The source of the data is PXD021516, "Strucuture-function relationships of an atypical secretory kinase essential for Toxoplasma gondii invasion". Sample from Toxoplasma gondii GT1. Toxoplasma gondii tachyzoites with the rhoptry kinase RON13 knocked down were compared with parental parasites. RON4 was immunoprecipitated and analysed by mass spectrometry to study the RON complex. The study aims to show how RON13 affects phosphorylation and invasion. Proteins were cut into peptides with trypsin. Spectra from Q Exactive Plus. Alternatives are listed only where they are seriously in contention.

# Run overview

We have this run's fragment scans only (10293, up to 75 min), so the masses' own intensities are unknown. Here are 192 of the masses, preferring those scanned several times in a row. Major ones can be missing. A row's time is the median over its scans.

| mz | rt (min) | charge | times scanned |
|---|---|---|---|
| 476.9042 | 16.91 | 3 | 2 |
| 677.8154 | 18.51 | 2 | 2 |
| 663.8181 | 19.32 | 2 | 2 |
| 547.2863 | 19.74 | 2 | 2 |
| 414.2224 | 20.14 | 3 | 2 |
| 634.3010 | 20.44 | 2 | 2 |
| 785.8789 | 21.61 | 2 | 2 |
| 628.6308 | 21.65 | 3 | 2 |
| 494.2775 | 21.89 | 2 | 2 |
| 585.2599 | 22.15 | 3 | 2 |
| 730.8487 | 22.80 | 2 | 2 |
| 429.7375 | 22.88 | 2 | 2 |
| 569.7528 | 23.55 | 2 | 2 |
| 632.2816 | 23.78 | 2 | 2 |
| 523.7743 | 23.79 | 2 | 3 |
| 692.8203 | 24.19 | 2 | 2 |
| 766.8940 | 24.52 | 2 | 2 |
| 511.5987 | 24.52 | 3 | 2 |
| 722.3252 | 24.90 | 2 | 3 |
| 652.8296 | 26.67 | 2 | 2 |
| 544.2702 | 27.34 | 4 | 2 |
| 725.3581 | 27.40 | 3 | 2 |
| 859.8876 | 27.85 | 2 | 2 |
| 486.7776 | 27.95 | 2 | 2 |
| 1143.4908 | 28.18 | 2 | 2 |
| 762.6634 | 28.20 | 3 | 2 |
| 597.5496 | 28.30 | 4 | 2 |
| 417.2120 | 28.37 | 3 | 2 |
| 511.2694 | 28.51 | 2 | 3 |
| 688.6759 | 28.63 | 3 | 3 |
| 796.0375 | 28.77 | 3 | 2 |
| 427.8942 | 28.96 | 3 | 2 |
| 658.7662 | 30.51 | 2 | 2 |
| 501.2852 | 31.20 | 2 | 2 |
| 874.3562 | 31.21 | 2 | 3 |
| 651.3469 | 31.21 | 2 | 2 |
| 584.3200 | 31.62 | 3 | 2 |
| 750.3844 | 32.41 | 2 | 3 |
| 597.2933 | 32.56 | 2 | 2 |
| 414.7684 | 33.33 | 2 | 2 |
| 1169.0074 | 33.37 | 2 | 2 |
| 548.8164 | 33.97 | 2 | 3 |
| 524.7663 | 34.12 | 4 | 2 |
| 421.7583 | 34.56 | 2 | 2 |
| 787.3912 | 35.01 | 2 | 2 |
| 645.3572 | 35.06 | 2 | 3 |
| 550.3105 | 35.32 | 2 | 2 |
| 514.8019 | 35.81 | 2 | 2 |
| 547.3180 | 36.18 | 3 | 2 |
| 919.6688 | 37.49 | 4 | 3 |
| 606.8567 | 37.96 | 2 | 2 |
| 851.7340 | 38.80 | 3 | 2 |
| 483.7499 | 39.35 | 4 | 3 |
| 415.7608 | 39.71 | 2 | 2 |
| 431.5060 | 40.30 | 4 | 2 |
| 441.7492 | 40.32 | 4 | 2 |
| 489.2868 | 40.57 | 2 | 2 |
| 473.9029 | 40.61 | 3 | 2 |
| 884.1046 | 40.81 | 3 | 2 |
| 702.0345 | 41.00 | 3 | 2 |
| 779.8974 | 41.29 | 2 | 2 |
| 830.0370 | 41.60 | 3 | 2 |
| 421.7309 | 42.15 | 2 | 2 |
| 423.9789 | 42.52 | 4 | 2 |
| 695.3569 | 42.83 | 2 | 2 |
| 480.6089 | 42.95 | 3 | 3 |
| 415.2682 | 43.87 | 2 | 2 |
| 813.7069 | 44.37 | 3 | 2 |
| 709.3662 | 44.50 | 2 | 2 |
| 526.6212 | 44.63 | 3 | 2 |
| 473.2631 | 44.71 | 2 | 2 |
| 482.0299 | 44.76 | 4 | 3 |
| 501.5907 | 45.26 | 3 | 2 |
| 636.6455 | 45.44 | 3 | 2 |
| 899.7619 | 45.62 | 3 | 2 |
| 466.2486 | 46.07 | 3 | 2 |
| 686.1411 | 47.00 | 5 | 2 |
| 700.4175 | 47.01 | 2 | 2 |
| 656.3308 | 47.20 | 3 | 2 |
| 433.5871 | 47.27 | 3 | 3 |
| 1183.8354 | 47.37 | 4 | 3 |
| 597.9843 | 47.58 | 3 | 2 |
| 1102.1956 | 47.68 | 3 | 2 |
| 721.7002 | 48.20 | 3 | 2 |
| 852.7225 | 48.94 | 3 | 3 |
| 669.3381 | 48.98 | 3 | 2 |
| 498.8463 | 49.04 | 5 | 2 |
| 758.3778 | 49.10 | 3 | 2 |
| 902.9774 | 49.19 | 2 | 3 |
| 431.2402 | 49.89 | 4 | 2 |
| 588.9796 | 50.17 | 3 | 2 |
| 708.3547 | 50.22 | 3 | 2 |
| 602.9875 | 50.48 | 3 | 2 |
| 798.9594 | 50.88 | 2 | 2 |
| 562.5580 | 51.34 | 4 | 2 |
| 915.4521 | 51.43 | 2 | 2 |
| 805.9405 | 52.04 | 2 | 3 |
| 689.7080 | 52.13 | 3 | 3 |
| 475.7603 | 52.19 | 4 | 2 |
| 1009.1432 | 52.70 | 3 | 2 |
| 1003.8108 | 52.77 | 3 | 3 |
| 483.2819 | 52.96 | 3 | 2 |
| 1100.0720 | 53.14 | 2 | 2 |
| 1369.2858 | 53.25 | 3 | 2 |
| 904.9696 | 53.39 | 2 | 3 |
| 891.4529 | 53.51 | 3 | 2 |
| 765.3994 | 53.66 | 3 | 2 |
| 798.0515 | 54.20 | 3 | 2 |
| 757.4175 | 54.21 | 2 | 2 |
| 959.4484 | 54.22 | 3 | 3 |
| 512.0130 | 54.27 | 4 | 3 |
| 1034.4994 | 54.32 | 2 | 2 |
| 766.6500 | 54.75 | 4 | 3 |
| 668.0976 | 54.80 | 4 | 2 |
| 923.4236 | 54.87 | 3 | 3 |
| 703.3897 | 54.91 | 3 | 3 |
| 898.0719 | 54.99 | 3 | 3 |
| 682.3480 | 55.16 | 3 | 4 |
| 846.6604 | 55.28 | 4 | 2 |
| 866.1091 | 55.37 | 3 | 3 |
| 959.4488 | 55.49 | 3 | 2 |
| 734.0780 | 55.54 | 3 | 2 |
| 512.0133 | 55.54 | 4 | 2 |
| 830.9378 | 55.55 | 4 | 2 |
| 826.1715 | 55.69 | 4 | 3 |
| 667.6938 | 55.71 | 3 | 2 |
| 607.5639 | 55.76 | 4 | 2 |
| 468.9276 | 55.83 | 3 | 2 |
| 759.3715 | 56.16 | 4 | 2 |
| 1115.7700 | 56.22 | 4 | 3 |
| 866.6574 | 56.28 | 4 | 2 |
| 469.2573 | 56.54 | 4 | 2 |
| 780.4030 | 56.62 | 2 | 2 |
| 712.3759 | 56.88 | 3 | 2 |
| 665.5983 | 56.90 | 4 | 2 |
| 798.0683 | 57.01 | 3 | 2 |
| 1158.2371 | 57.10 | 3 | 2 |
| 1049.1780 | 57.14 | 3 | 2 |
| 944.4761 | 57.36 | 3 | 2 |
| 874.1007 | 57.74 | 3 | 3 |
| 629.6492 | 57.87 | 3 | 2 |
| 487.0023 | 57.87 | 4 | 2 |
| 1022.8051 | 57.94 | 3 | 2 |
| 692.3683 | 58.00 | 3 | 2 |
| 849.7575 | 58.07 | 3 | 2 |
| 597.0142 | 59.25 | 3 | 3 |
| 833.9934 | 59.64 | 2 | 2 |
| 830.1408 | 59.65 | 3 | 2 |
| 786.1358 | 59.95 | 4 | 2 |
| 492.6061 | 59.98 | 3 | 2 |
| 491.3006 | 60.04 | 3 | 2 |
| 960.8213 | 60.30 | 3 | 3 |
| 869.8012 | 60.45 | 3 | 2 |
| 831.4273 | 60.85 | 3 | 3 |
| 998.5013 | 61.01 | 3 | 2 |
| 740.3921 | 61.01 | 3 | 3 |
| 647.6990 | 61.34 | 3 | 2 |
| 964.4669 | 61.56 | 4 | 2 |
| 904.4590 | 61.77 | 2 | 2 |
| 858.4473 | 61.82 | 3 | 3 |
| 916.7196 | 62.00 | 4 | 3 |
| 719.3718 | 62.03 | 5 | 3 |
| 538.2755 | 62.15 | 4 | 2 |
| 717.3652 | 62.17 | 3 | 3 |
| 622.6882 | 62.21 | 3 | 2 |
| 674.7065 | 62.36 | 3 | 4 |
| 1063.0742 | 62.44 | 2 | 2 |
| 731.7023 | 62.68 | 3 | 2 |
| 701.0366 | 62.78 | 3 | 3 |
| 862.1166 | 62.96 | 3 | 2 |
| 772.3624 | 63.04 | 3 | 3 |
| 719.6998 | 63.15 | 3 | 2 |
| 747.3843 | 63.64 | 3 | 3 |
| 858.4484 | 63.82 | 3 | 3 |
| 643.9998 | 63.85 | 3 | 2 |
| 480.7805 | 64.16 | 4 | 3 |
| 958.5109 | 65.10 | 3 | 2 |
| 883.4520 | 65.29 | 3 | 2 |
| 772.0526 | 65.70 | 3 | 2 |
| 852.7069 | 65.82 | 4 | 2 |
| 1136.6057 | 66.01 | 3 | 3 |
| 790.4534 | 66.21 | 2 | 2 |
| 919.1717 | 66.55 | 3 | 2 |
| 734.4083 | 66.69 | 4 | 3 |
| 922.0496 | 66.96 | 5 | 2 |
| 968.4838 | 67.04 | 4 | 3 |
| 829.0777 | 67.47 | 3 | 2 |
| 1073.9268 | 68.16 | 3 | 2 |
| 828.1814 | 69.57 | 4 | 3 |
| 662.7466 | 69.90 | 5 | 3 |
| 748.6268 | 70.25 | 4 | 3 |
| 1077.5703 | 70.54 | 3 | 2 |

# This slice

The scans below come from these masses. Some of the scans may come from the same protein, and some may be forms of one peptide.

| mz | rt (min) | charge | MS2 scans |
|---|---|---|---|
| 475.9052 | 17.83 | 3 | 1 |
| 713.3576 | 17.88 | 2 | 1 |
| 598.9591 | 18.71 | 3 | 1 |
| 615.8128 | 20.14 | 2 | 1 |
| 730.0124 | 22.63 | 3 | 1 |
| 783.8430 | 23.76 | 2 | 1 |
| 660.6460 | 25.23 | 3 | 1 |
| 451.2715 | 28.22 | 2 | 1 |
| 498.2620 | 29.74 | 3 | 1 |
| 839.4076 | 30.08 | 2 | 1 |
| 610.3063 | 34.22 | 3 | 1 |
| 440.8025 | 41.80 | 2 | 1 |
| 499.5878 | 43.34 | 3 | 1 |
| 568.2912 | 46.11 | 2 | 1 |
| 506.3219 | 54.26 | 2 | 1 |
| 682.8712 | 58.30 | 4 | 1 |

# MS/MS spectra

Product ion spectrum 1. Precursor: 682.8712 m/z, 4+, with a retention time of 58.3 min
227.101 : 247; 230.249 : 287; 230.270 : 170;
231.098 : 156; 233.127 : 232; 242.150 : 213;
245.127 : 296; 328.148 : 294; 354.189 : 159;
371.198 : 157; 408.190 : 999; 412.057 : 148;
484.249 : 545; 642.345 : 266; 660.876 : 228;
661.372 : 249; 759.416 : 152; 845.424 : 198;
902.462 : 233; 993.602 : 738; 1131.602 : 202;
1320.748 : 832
Ions assigned:
m/z 328.148: b3-NH3
m/z 371.198: y3
m/z 408.190: internal YPF
m/z 642.345: b6
m/z 660.876: y12++
m/z 661.372: y12++ isotope
m/z 902.462: b8
m/z 993.602: y9
m/z 1320.748: y12
Candidate peptides: {"TKDSPLPYPFYVPETPSLLIVHSK": "60%", "other": "40%"}
Protein: Phospholipase (TGGT1_306330, S7UI80), if the peptide is right

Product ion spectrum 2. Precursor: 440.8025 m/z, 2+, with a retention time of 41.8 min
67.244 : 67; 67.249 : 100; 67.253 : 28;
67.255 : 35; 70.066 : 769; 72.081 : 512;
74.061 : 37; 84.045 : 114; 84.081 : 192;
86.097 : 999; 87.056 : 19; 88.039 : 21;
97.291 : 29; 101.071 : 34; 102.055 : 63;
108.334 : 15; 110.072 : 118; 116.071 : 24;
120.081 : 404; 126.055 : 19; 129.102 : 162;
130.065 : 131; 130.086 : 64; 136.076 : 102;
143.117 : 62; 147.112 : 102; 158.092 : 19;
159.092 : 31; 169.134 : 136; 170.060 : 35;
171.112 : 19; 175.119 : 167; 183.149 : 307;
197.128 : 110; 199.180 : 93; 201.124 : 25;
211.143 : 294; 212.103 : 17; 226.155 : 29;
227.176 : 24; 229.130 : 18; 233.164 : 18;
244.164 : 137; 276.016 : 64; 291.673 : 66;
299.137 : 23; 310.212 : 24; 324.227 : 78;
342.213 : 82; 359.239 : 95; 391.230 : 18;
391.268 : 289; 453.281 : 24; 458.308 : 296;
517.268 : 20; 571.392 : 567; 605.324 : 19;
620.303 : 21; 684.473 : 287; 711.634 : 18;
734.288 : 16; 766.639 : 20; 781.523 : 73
Ions assigned:
m/z 70.066: imm(P)
m/z 72.081: imm(V)
m/z 86.097: imm(L/I)
m/z 158.092: y1-NH3
m/z 169.134: a2
m/z 175.119: y1
m/z 183.149: internal PL-CO
m/z 197.128: b2
m/z 199.180: internal LL-CO
m/z 211.143: internal PL
m/z 227.176: internal LL
m/z 229.130: y2-NH3
m/z 310.212: b3
m/z 324.227: internal PLL
m/z 342.213: y3-NH3
m/z 359.239: y3
m/z 391.268: y7++
m/z 458.308: y4
m/z 571.392: y5
m/z 684.473: y6
m/z 781.523: y7
Candidate peptides: {"VPLLVIAR": "99%"}
Protein: Prostaglandin E synthase 2 (TGGT1_304660, S7UUE1)

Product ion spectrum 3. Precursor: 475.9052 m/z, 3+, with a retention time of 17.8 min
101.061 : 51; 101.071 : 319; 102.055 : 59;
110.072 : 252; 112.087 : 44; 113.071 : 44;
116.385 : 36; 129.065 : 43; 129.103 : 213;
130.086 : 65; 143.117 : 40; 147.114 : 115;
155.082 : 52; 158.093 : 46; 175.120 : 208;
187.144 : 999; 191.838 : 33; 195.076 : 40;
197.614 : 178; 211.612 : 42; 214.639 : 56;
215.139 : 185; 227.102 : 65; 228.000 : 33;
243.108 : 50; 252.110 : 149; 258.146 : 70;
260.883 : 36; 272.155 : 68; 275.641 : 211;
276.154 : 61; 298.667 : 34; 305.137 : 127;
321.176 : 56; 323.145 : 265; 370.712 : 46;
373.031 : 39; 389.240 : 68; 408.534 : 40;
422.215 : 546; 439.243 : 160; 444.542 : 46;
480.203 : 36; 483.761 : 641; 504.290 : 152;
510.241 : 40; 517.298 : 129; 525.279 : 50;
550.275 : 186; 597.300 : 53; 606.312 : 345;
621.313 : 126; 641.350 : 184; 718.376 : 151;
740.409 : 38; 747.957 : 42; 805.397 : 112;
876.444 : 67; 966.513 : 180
Ions assigned:
m/z 101.071: imm(Q)
m/z 102.055: imm(E)
m/z 110.072: imm(H)
m/z 129.103: y1-H2O
m/z 130.086: y1-NH3
m/z 147.114: y1
m/z 211.612: b4++
m/z 243.108: internal NGA
m/z 252.110: b2
m/z 258.146: y2-H2O
m/z 275.641: b5++
m/z 276.154: y2
m/z 305.137: b3-H2O
m/z 323.145: b3
m/z 389.240: y3
m/z 422.215: b4
m/z 510.241: b11-H2O++
m/z 517.298: y5
m/z 550.275: b5
m/z 621.313: b6
m/z 718.376: y7
m/z 876.444: y9
Candidate peptides: {"HNAVQASSNGALEK": "90%"}
Protein: Phospholipase (TGGT1_306330, S7UI80)

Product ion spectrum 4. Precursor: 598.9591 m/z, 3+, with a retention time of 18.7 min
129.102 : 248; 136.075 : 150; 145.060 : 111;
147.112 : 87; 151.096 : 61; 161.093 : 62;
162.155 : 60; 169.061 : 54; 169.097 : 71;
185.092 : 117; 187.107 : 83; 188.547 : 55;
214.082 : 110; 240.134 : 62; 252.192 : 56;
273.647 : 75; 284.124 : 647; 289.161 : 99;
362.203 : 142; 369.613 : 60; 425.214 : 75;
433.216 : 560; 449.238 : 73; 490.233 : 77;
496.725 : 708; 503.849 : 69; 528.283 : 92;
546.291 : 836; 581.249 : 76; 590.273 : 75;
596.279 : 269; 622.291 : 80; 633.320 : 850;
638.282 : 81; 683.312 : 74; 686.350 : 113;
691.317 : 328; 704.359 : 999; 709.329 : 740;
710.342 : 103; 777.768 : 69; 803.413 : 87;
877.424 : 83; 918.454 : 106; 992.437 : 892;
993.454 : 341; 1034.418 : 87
Ions assigned:
m/z 129.102: y1-H2O
m/z 147.112: y1
m/z 169.097: internal PA
m/z 185.092: b2
m/z 240.134: internal PAA
m/z 273.647: y5++
m/z 284.124: internal PAD
m/z 362.203: y3
m/z 449.238: y4
m/z 496.725: b11++
m/z 528.283: y5-H2O
m/z 546.291: y5
m/z 633.320: y6
m/z 638.282: b7
m/z 686.350: y7-H2O
m/z 691.317: b8-H2O
m/z 704.359: y7
m/z 709.329: b8
m/z 803.413: y8
m/z 877.424: b10
m/z 918.454: y9
m/z 992.437: b11
Candidate peptides: {"SPAAHSSAPADVASPSSQK": "99%"}
Protein: GYF domain-containing protein (TGGT1_298610, S7ULJ6)

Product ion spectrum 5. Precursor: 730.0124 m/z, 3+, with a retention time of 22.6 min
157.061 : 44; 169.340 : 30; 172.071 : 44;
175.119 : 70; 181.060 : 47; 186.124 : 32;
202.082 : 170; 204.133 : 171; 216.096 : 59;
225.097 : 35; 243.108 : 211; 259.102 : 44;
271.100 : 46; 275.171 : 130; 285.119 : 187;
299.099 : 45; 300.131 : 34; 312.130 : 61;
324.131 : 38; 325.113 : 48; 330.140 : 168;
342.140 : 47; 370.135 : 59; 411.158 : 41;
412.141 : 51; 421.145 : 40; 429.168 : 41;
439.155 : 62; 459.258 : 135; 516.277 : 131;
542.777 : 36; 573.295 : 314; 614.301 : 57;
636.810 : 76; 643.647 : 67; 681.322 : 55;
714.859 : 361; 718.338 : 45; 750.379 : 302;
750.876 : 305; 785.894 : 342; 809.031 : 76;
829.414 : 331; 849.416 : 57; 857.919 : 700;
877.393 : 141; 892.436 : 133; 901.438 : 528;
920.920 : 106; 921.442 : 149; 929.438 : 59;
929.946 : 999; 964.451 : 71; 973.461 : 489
Ions assigned:
m/z 172.071: internal GN
m/z 186.124: y2-H2O
m/z 202.082: internal NS
m/z 204.133: y2
m/z 216.096: internal GSA
m/z 225.097: b3-H2O
m/z 243.108: b3
m/z 259.102: internal GNS
m/z 275.171: y3
m/z 312.130: b4-H2O
m/z 330.140: b4
m/z 370.135: b5-NH3
m/z 459.258: y5
m/z 516.277: y6
m/z 573.295: y7
m/z 636.810: y13++
m/z 714.859: y15++
m/z 750.379: y16++
m/z 750.876: y16++ isotope
m/z 785.894: y17++
m/z 829.414: y18++
m/z 849.416: y19-NH3++
m/z 857.919: y19++
m/z 892.436: y20-H2O++
m/z 901.438: y20++
m/z 921.442: y21-NH3++
m/z 929.946: y21++
m/z 964.451: y22-H2O++
m/z 973.461: y22++
Candidate peptides: {"AGNSGSGSAAGVEREEGVGGPSAGK": "99%"}
Protein: GYF domain-containing protein (TGGT1_298610, S7ULJ6)

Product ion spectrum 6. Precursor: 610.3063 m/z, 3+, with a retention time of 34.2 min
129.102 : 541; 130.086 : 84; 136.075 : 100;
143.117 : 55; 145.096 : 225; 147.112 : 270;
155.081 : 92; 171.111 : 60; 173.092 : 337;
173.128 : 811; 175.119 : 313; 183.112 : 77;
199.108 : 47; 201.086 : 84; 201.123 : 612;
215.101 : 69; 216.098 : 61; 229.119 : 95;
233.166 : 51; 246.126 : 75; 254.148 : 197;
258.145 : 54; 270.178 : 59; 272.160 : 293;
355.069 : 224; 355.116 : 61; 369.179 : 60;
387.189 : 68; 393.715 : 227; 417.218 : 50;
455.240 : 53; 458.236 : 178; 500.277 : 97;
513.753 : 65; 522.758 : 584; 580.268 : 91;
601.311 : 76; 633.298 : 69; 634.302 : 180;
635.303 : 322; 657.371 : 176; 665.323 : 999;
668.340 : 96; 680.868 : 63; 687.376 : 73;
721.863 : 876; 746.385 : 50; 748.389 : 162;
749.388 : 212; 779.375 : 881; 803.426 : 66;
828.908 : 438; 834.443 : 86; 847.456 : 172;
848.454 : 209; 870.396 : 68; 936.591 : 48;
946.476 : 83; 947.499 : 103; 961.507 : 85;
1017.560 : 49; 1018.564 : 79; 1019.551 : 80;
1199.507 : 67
Ions assigned:
m/z 143.117: internal LG-CO
m/z 145.096: a2
m/z 155.081: b2-H2O
m/z 171.111: internal LG
m/z 173.092: b2
m/z 173.128: internal TV-CO
m/z 175.119: y1
m/z 183.112: internal TV-H2O
m/z 199.108: internal TP
m/z 201.123: internal TV
m/z 215.101: internal VD
m/z 229.119: internal DL
m/z 254.148: b3-H2O
m/z 272.160: b3
m/z 369.179: b4-H2O
m/z 387.189: b4
m/z 393.715: y7++
m/z 458.236: y8++
m/z 500.277: b5
m/z 513.753: y9-H2O++
m/z 522.758: y9++
m/z 580.268: y10++
m/z 665.323: y12++
m/z 668.340: y6-NH3
m/z 721.863: y13++
m/z 779.375: y14++
m/z 828.908: y15++
m/z 1199.507: y11-NH3
Candidate peptides: {"ATVDLLGDEETPARGER": "99%"}
Protein: SWIRM domain-containing protein (TGGT1_286920, S7UP96)

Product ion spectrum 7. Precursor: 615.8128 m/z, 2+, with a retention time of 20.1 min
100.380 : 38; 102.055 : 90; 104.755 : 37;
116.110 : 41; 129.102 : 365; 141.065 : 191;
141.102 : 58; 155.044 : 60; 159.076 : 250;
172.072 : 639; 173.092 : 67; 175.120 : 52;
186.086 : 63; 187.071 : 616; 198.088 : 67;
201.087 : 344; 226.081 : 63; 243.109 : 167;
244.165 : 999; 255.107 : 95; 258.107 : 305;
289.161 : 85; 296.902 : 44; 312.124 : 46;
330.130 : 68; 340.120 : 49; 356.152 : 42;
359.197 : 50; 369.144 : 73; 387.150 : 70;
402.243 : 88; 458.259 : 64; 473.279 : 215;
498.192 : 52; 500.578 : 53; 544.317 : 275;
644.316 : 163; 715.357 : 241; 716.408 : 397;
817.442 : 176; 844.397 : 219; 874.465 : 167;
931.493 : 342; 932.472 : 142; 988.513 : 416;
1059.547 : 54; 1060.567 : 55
Ions assigned:
m/z 155.044: b2-NH3
m/z 172.072: b2
m/z 175.120: y1
m/z 186.086: internal AGG
m/z 226.081: b3-NH3
m/z 243.109: b3
m/z 289.161: y2
m/z 340.120: b5-NH3
m/z 402.243: y3
m/z 473.279: y4
m/z 498.192: b7-NH3
m/z 544.317: y5
m/z 716.408: y7
m/z 817.442: y8
m/z 874.465: y9
m/z 931.493: y10
m/z 988.513: y11
m/z 1059.547: y12
Candidate peptides: {"GNAGGGTTAAALNR": "99%"}
Protein: SWIRM domain-containing protein (TGGT1_286920, S7UP96)
Likely co-fragmented peptide: GEAEEAGEVDPK (2+), giving b2 187.071, y2 244.165, b3 258.107, b4 387.150, y4 458.259, y7 715.357, y8 844.397

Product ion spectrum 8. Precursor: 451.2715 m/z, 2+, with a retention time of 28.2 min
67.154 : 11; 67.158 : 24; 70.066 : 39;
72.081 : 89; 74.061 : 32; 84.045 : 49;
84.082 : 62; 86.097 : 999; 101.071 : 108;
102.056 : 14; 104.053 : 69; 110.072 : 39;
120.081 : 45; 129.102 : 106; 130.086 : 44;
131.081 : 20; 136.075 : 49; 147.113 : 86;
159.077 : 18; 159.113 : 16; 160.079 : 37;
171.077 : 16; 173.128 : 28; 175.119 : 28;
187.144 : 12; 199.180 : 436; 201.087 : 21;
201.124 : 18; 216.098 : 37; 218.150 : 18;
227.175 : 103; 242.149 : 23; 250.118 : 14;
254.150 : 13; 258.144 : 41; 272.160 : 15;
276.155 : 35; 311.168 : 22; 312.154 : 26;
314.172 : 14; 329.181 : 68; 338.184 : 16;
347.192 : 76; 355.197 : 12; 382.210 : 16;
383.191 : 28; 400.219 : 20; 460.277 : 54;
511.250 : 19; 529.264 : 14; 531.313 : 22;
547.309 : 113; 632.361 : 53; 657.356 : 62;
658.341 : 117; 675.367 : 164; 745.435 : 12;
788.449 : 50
Ions assigned:
m/z 84.045: imm(E-H2O)
m/z 84.082: imm(K-NH3)
m/z 86.097: imm(L/I)
m/z 101.071: imm(Q)
m/z 102.056: imm(E)
m/z 129.102: y1-H2O
m/z 130.086: y1-NH3
m/z 147.113: y1
m/z 173.128: internal SL-CO
m/z 199.180: a2
m/z 201.087: internal AE
m/z 201.124: internal SL
m/z 216.098: internal QS
m/z 227.175: b2
m/z 242.149: internal LQ
m/z 254.150: internal SLA-H2O
m/z 258.144: y2-H2O
m/z 272.160: internal SLA
m/z 276.155: y2
m/z 314.172: internal LAE
m/z 329.181: y3-H2O
m/z 338.184: y6++
m/z 347.192: y3
m/z 400.219: internal QSLA
m/z 460.277: y4
m/z 547.309: y5
m/z 657.356: y6-H2O
m/z 658.341: y6-NH3
m/z 675.367: y6
m/z 788.449: y7
Candidate peptides: {"LLQSLAEK": "99%"}
Protein: Longevity-assurance protein (LAG1) domain-containing protein (TGGT1_283710, A0A125YW31)

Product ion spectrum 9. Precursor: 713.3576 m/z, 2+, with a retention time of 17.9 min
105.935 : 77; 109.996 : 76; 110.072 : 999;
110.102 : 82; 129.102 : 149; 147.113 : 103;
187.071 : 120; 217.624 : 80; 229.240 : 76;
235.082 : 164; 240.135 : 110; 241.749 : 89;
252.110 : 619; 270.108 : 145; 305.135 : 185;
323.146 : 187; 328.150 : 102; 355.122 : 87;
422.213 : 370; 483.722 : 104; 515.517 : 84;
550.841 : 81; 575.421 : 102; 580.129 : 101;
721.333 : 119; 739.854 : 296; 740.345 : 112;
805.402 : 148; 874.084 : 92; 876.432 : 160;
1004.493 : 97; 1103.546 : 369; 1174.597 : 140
Same neutral mass as scan 3, at another charge and at about the same time. Recurring here: that scan's b2, b3, b4, y1 and y9.
Ions assigned:
m/z 110.072: imm(H)
m/z 129.102: y1-H2O
m/z 147.113: y1
m/z 235.082: b2-NH3
m/z 252.110: b2
m/z 305.135: b3-H2O
m/z 323.146: b3
m/z 422.213: b4
m/z 483.722: b10++
m/z 805.402: y8
m/z 876.432: y9
m/z 1004.493: y10
m/z 1174.597: y12
Candidate peptides: {"HNAVQASSNGALEK": "99%"}
Protein: Phospholipase (TGGT1_306330, S7UI80)

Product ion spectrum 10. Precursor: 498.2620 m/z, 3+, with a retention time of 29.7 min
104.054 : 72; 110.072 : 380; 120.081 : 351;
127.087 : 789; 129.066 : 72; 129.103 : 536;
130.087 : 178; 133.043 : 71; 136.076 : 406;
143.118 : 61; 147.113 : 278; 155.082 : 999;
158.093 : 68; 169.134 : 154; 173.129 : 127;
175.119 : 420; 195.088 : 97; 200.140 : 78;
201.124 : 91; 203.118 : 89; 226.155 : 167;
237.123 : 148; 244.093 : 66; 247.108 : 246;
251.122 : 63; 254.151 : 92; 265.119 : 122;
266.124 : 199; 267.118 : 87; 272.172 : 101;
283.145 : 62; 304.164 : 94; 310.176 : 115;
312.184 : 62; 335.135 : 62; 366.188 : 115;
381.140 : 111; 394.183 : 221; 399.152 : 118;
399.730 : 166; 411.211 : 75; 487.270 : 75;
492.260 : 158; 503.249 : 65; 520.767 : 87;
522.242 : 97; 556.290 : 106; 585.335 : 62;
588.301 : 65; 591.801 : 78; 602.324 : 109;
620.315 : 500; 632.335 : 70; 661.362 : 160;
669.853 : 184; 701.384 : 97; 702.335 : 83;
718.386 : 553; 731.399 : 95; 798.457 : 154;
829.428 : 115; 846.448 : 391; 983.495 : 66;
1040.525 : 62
Ions assigned:
m/z 110.072: imm(H)
m/z 120.081: imm(F)
m/z 127.087: a2
m/z 129.066: internal GA
m/z 155.082: b2
m/z 158.093: y1-NH3
m/z 175.119: y1
m/z 195.088: internal GH
m/z 226.155: a3
m/z 254.151: b3
m/z 266.124: internal HQ
m/z 304.164: y2
m/z 394.183: internal AGHQ
m/z 492.260: y8++
m/z 520.767: y9++
m/z 556.290: y10++
m/z 591.801: y11++
m/z 620.315: y12++
m/z 661.362: y5
m/z 669.853: y13++
m/z 718.386: y6
m/z 829.428: y7-NH3
m/z 846.448: y7
m/z 983.495: y8
m/z 1040.525: y9
Candidate peptides: {"GPVGAAGHQGPFLER": "99%"}
Protein: GYF domain-containing protein (TGGT1_298610, S7ULJ6)

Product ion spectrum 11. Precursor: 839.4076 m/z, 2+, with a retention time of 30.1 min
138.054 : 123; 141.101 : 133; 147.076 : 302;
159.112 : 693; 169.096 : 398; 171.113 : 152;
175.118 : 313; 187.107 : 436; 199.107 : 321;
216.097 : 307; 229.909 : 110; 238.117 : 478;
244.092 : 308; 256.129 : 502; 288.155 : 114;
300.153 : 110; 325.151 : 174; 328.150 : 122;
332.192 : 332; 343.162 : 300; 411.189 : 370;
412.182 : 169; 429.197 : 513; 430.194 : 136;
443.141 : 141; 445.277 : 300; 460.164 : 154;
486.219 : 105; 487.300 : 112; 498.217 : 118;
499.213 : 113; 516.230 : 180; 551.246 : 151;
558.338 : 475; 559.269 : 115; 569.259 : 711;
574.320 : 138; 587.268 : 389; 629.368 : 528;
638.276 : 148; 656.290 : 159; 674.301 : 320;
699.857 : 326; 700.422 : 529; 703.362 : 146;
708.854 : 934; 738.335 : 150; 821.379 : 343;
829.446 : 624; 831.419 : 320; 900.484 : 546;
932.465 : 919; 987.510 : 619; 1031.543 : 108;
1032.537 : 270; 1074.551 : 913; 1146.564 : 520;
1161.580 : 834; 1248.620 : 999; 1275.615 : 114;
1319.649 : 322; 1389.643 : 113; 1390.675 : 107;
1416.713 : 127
Ions assigned:
m/z 141.101: internal PA-CO
m/z 147.076: a2
m/z 169.096: internal PA
m/z 175.118: y1
m/z 238.117: internal SPA-H2O
m/z 244.092: b3-H2O
m/z 256.129: internal SPA
m/z 343.162: internal SSPA
m/z 412.182: b5-H2O
m/z 430.194: b5
m/z 487.300: y4
m/z 499.213: b6-H2O
m/z 558.338: y5
m/z 629.368: y6
m/z 699.857: y15-H2O++
m/z 700.422: y7
m/z 708.854: y15++
m/z 829.446: y8
m/z 900.484: y9
m/z 987.510: y10
m/z 1074.551: y11
m/z 1161.580: y12
m/z 1248.620: y13
m/z 1319.649: y14
m/z 1416.713: y15
Candidate peptides: {"SSSPASSSSAEAAAQLAR": "99%"}
Protein: Prostaglandin E synthase 2 (TGGT1_304660, S7UUE1)

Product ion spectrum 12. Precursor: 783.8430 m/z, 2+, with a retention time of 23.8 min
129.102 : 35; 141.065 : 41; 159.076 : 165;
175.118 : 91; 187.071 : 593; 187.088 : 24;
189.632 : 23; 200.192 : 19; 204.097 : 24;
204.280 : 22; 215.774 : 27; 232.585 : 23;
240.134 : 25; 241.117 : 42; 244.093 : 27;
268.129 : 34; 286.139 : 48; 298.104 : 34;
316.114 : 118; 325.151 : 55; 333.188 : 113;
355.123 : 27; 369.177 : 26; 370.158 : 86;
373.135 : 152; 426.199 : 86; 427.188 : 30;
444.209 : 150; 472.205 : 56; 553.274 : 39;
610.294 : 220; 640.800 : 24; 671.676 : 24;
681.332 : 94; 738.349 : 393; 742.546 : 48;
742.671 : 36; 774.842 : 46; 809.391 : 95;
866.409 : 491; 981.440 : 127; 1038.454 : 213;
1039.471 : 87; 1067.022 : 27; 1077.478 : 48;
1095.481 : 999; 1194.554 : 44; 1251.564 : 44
Ions assigned:
m/z 159.076: a2
m/z 175.118: y1
m/z 187.071: b2
m/z 244.093: internal DGA
m/z 268.129: internal EGV-H2O
m/z 286.139: internal EGV
m/z 298.104: b3-H2O
m/z 316.114: b3
m/z 333.188: y3
m/z 355.123: b4-H2O
m/z 373.135: b4
m/z 444.209: a5
m/z 472.205: b5
m/z 553.274: y5
m/z 610.294: y6
m/z 681.332: y7
m/z 738.349: y8
m/z 774.842: precursor-H2O++
m/z 809.391: y9
m/z 866.409: y10
m/z 981.440: y11
m/z 1038.454: y12
m/z 1077.478: y13-H2O
m/z 1095.481: y13
m/z 1194.554: y14
m/z 1251.564: y15
Candidate peptides: {"GEEGVGGDGAGAGGYGTR": "99%"}
Protein: GYF domain-containing protein (TGGT1_298610, S7ULJ6)

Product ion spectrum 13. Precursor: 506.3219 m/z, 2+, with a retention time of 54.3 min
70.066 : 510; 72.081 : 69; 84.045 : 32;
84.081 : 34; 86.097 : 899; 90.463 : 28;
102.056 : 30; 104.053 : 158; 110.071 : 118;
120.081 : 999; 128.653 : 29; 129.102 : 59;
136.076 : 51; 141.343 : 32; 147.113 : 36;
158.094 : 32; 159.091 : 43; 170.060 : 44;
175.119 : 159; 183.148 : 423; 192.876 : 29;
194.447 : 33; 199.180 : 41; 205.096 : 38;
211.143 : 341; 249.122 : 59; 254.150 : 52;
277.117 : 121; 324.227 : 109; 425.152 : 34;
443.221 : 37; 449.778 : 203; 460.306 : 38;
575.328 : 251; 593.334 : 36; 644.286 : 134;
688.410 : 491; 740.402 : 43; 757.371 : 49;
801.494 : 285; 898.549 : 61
Ions assigned:
m/z 70.066: imm(P)
m/z 86.097: imm(L/I)
m/z 158.094: y1-NH3
m/z 159.091: imm(W)
m/z 175.119: y1
m/z 183.148: a2
m/z 211.143: b2
m/z 324.227: b3
m/z 449.778: y7++
m/z 575.328: y4
m/z 688.410: y5
m/z 801.494: y6
m/z 898.549: y7
Candidate peptides: {"LPLLTLWR": "99%"}
Protein: GYF domain-containing protein (TGGT1_298610, S7ULJ6)

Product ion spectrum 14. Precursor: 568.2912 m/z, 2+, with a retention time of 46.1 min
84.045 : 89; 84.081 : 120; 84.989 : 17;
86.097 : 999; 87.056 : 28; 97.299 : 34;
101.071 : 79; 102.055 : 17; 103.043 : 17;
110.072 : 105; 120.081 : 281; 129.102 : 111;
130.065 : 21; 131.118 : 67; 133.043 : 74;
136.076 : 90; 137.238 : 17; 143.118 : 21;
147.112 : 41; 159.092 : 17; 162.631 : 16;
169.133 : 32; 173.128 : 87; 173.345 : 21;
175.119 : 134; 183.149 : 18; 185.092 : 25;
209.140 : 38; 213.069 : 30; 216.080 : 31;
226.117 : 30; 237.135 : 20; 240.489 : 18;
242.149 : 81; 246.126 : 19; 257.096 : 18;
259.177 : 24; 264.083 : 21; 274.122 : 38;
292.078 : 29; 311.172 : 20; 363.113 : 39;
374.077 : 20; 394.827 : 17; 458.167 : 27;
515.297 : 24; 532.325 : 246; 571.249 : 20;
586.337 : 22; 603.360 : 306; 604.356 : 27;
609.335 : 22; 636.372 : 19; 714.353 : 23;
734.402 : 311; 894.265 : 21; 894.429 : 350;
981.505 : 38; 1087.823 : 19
Ions assigned:
m/z 86.097: imm(L/I)
m/z 101.071: a2
m/z 120.081: imm(F)
m/z 133.043: imm(C(cam))
m/z 175.119: y1
m/z 242.149: b3
m/z 246.126: internal IC[+57.0215]-CO
m/z 264.083: internal C[+57.0215]M-CO
m/z 274.122: internal IC[+57.0215]
m/z 292.078: internal C[+57.0215]M
m/z 363.113: internal C[+57.0215]MA
m/z 515.297: y4-NH3
m/z 532.325: y4
m/z 586.337: y5-NH3
m/z 603.360: y5
m/z 734.402: y6
m/z 894.429: y7
Candidate peptides: {"GAIC[+57.0215]MAPLFR": "99%"}
Protein: Phospholipase (TGGT1_306330, S7UI80)

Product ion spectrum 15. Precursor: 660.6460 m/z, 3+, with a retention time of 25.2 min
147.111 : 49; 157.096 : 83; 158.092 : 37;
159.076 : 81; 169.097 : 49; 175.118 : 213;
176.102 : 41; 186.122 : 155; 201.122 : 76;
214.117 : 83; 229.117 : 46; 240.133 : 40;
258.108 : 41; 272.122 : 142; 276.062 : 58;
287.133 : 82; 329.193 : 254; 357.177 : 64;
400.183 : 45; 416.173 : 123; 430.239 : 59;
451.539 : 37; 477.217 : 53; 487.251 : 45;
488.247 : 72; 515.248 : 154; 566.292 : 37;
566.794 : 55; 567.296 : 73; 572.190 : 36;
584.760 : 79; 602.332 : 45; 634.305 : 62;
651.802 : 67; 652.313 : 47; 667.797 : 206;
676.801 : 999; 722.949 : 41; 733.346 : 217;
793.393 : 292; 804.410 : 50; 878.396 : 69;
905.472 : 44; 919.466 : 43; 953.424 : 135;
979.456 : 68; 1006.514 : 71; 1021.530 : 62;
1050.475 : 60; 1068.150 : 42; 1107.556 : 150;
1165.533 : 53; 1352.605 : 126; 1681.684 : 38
Ions assigned:
m/z 158.092: y1-NH3
m/z 159.076: b2
m/z 175.118: y1
m/z 201.122: internal EV-CO
m/z 229.117: internal EV
m/z 258.108: internal QE
m/z 272.122: internal PSS
m/z 287.133: b3
m/z 329.193: y3
m/z 357.177: internal QEV
m/z 400.183: internal PSSQ
m/z 416.173: b4
m/z 430.239: y4
m/z 477.217: y8++
m/z 487.251: a5
m/z 515.248: b5
m/z 567.296: y5
m/z 584.760: y10++
m/z 667.797: y12-H2O++
m/z 676.801: y12++
m/z 733.346: y13++
m/z 793.393: y7
m/z 953.424: y8
m/z 1352.605: y12
Candidate peptides: {"TGQEVIPSSQC[+57.0215]PEHTPGR": "99%"}
Protein: Glycosyl transferase family 8 protein (TGGT1_310400, S7W1B4)

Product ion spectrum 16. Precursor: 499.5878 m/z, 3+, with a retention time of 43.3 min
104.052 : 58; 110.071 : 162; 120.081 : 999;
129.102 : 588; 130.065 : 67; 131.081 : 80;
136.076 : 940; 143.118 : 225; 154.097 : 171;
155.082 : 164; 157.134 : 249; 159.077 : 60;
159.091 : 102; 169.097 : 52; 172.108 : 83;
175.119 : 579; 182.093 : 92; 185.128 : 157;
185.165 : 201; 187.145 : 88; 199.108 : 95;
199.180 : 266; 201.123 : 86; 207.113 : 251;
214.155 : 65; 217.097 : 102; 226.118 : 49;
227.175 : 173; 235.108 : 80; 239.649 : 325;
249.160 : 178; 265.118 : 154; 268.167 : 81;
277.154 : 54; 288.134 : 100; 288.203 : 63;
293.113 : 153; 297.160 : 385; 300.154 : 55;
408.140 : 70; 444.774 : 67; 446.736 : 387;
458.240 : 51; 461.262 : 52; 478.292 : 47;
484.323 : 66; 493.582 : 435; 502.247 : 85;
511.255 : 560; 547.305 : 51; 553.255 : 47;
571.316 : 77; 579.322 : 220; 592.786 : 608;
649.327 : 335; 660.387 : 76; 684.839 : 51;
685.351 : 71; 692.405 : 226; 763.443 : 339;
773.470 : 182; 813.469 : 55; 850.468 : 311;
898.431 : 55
Ions assigned:
m/z 120.081: imm(F)
m/z 136.076: imm(Y)
m/z 157.134: internal AL-CO
m/z 172.108: a2
m/z 175.119: y1
m/z 182.093: b2-H2O
m/z 185.128: internal AL
m/z 239.649: y3++
m/z 249.160: internal LY-CO
m/z 265.118: internal YE-CO
m/z 277.154: internal LY
m/z 293.113: internal YE
m/z 297.160: y4++
m/z 300.154: internal ALD
m/z 446.736: y7++
m/z 458.240: b4-H2O
m/z 461.262: y3-NH3
m/z 478.292: y3
m/z 493.582: precursor-H2O+++
m/z 502.247: y8-H2O++
m/z 511.255: y8++
m/z 592.786: y9++
m/z 649.327: y10++
m/z 684.839: y11++
Candidate peptides: {"QALYEALDDFRR": "99%"}
Protein: Prostaglandin E synthase 2 (TGGT1_304660, S7UUE1)

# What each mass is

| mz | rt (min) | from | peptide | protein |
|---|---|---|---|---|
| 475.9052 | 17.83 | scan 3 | HNAVQASSNGALEK | Phospholipase (S7UI80) |
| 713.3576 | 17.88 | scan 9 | HNAVQASSNGALEK | Phospholipase (S7UI80) |
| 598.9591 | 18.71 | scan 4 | SPAAHSSAPADVASPSSQK | GYF domain-containing protein (S7ULJ6) |
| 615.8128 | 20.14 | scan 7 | GNAGGGTTAAALNR | SWIRM domain-containing protein (S7UP96) |
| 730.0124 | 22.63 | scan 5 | AGNSGSGSAAGVEREEGVGGPSAGK | GYF domain-containing protein (S7ULJ6) |
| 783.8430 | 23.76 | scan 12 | GEEGVGGDGAGAGGYGTR | GYF domain-containing protein (S7ULJ6) |
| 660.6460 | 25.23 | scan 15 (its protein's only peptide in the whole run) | TGQEVIPSSQC[+57.0215]PEHTPGR | Glycosyl transferase family 8 protein (S7W1B4) (rests on one peptide) |
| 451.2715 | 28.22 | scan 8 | LLQSLAEK | Longevity-assurance protein (LAG1) domain-containing protein (A0A125YW31) |
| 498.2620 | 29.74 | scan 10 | GPVGAAGHQGPFLER | GYF domain-containing protein (S7ULJ6) |
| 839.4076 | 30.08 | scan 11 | SSSPASSSSAEAAAQLAR | Prostaglandin E synthase 2 (S7UUE1) |
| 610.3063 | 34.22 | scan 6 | ATVDLLGDEETPARGER | SWIRM domain-containing protein (S7UP96) |
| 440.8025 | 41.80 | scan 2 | VPLLVIAR | Prostaglandin E synthase 2 (S7UUE1) |
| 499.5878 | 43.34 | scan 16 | QALYEALDDFRR | Prostaglandin E synthase 2 (S7UUE1) |
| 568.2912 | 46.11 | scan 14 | GAIC[+57.0215]MAPLFR | Phospholipase (S7UI80) |
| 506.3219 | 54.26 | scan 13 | LPLLTLWR | GYF domain-containing protein (S7ULJ6) |
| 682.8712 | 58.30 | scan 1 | TKDSPLPYPFYVPETPSLLIVHSK (uncertain) | Phospholipase (S7UI80), if the peptide is right |

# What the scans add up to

- Scans 2, 11 and 16: 3 peptides of Prostaglandin E synthase 2 (TGGT1_304660, S7UUE1). These scans cover residues 301-326 and 447-458 of its 532 residues.
- Scans 3, 9 and 14: 2 peptides of Phospholipase (TGGT1_306330, S7UI80). These scans cover residues 187-200 and 207-216 of its 582 residues. Scan 1 may belong here too.
- Scans 4, 5, 10, 12 and 13: 5 peptides of GYF domain-containing protein (TGGT1_298610, S7ULJ6). These scans cover residues 85-103, 296-320, 328-335, 692-706 and 738-755 of its 2331 residues.
- Scans 6 and 7: 2 peptides of SWIRM domain-containing protein (TGGT1_286920, S7UP96). These scans cover residues 144-157 and 588-604 of its 780 residues.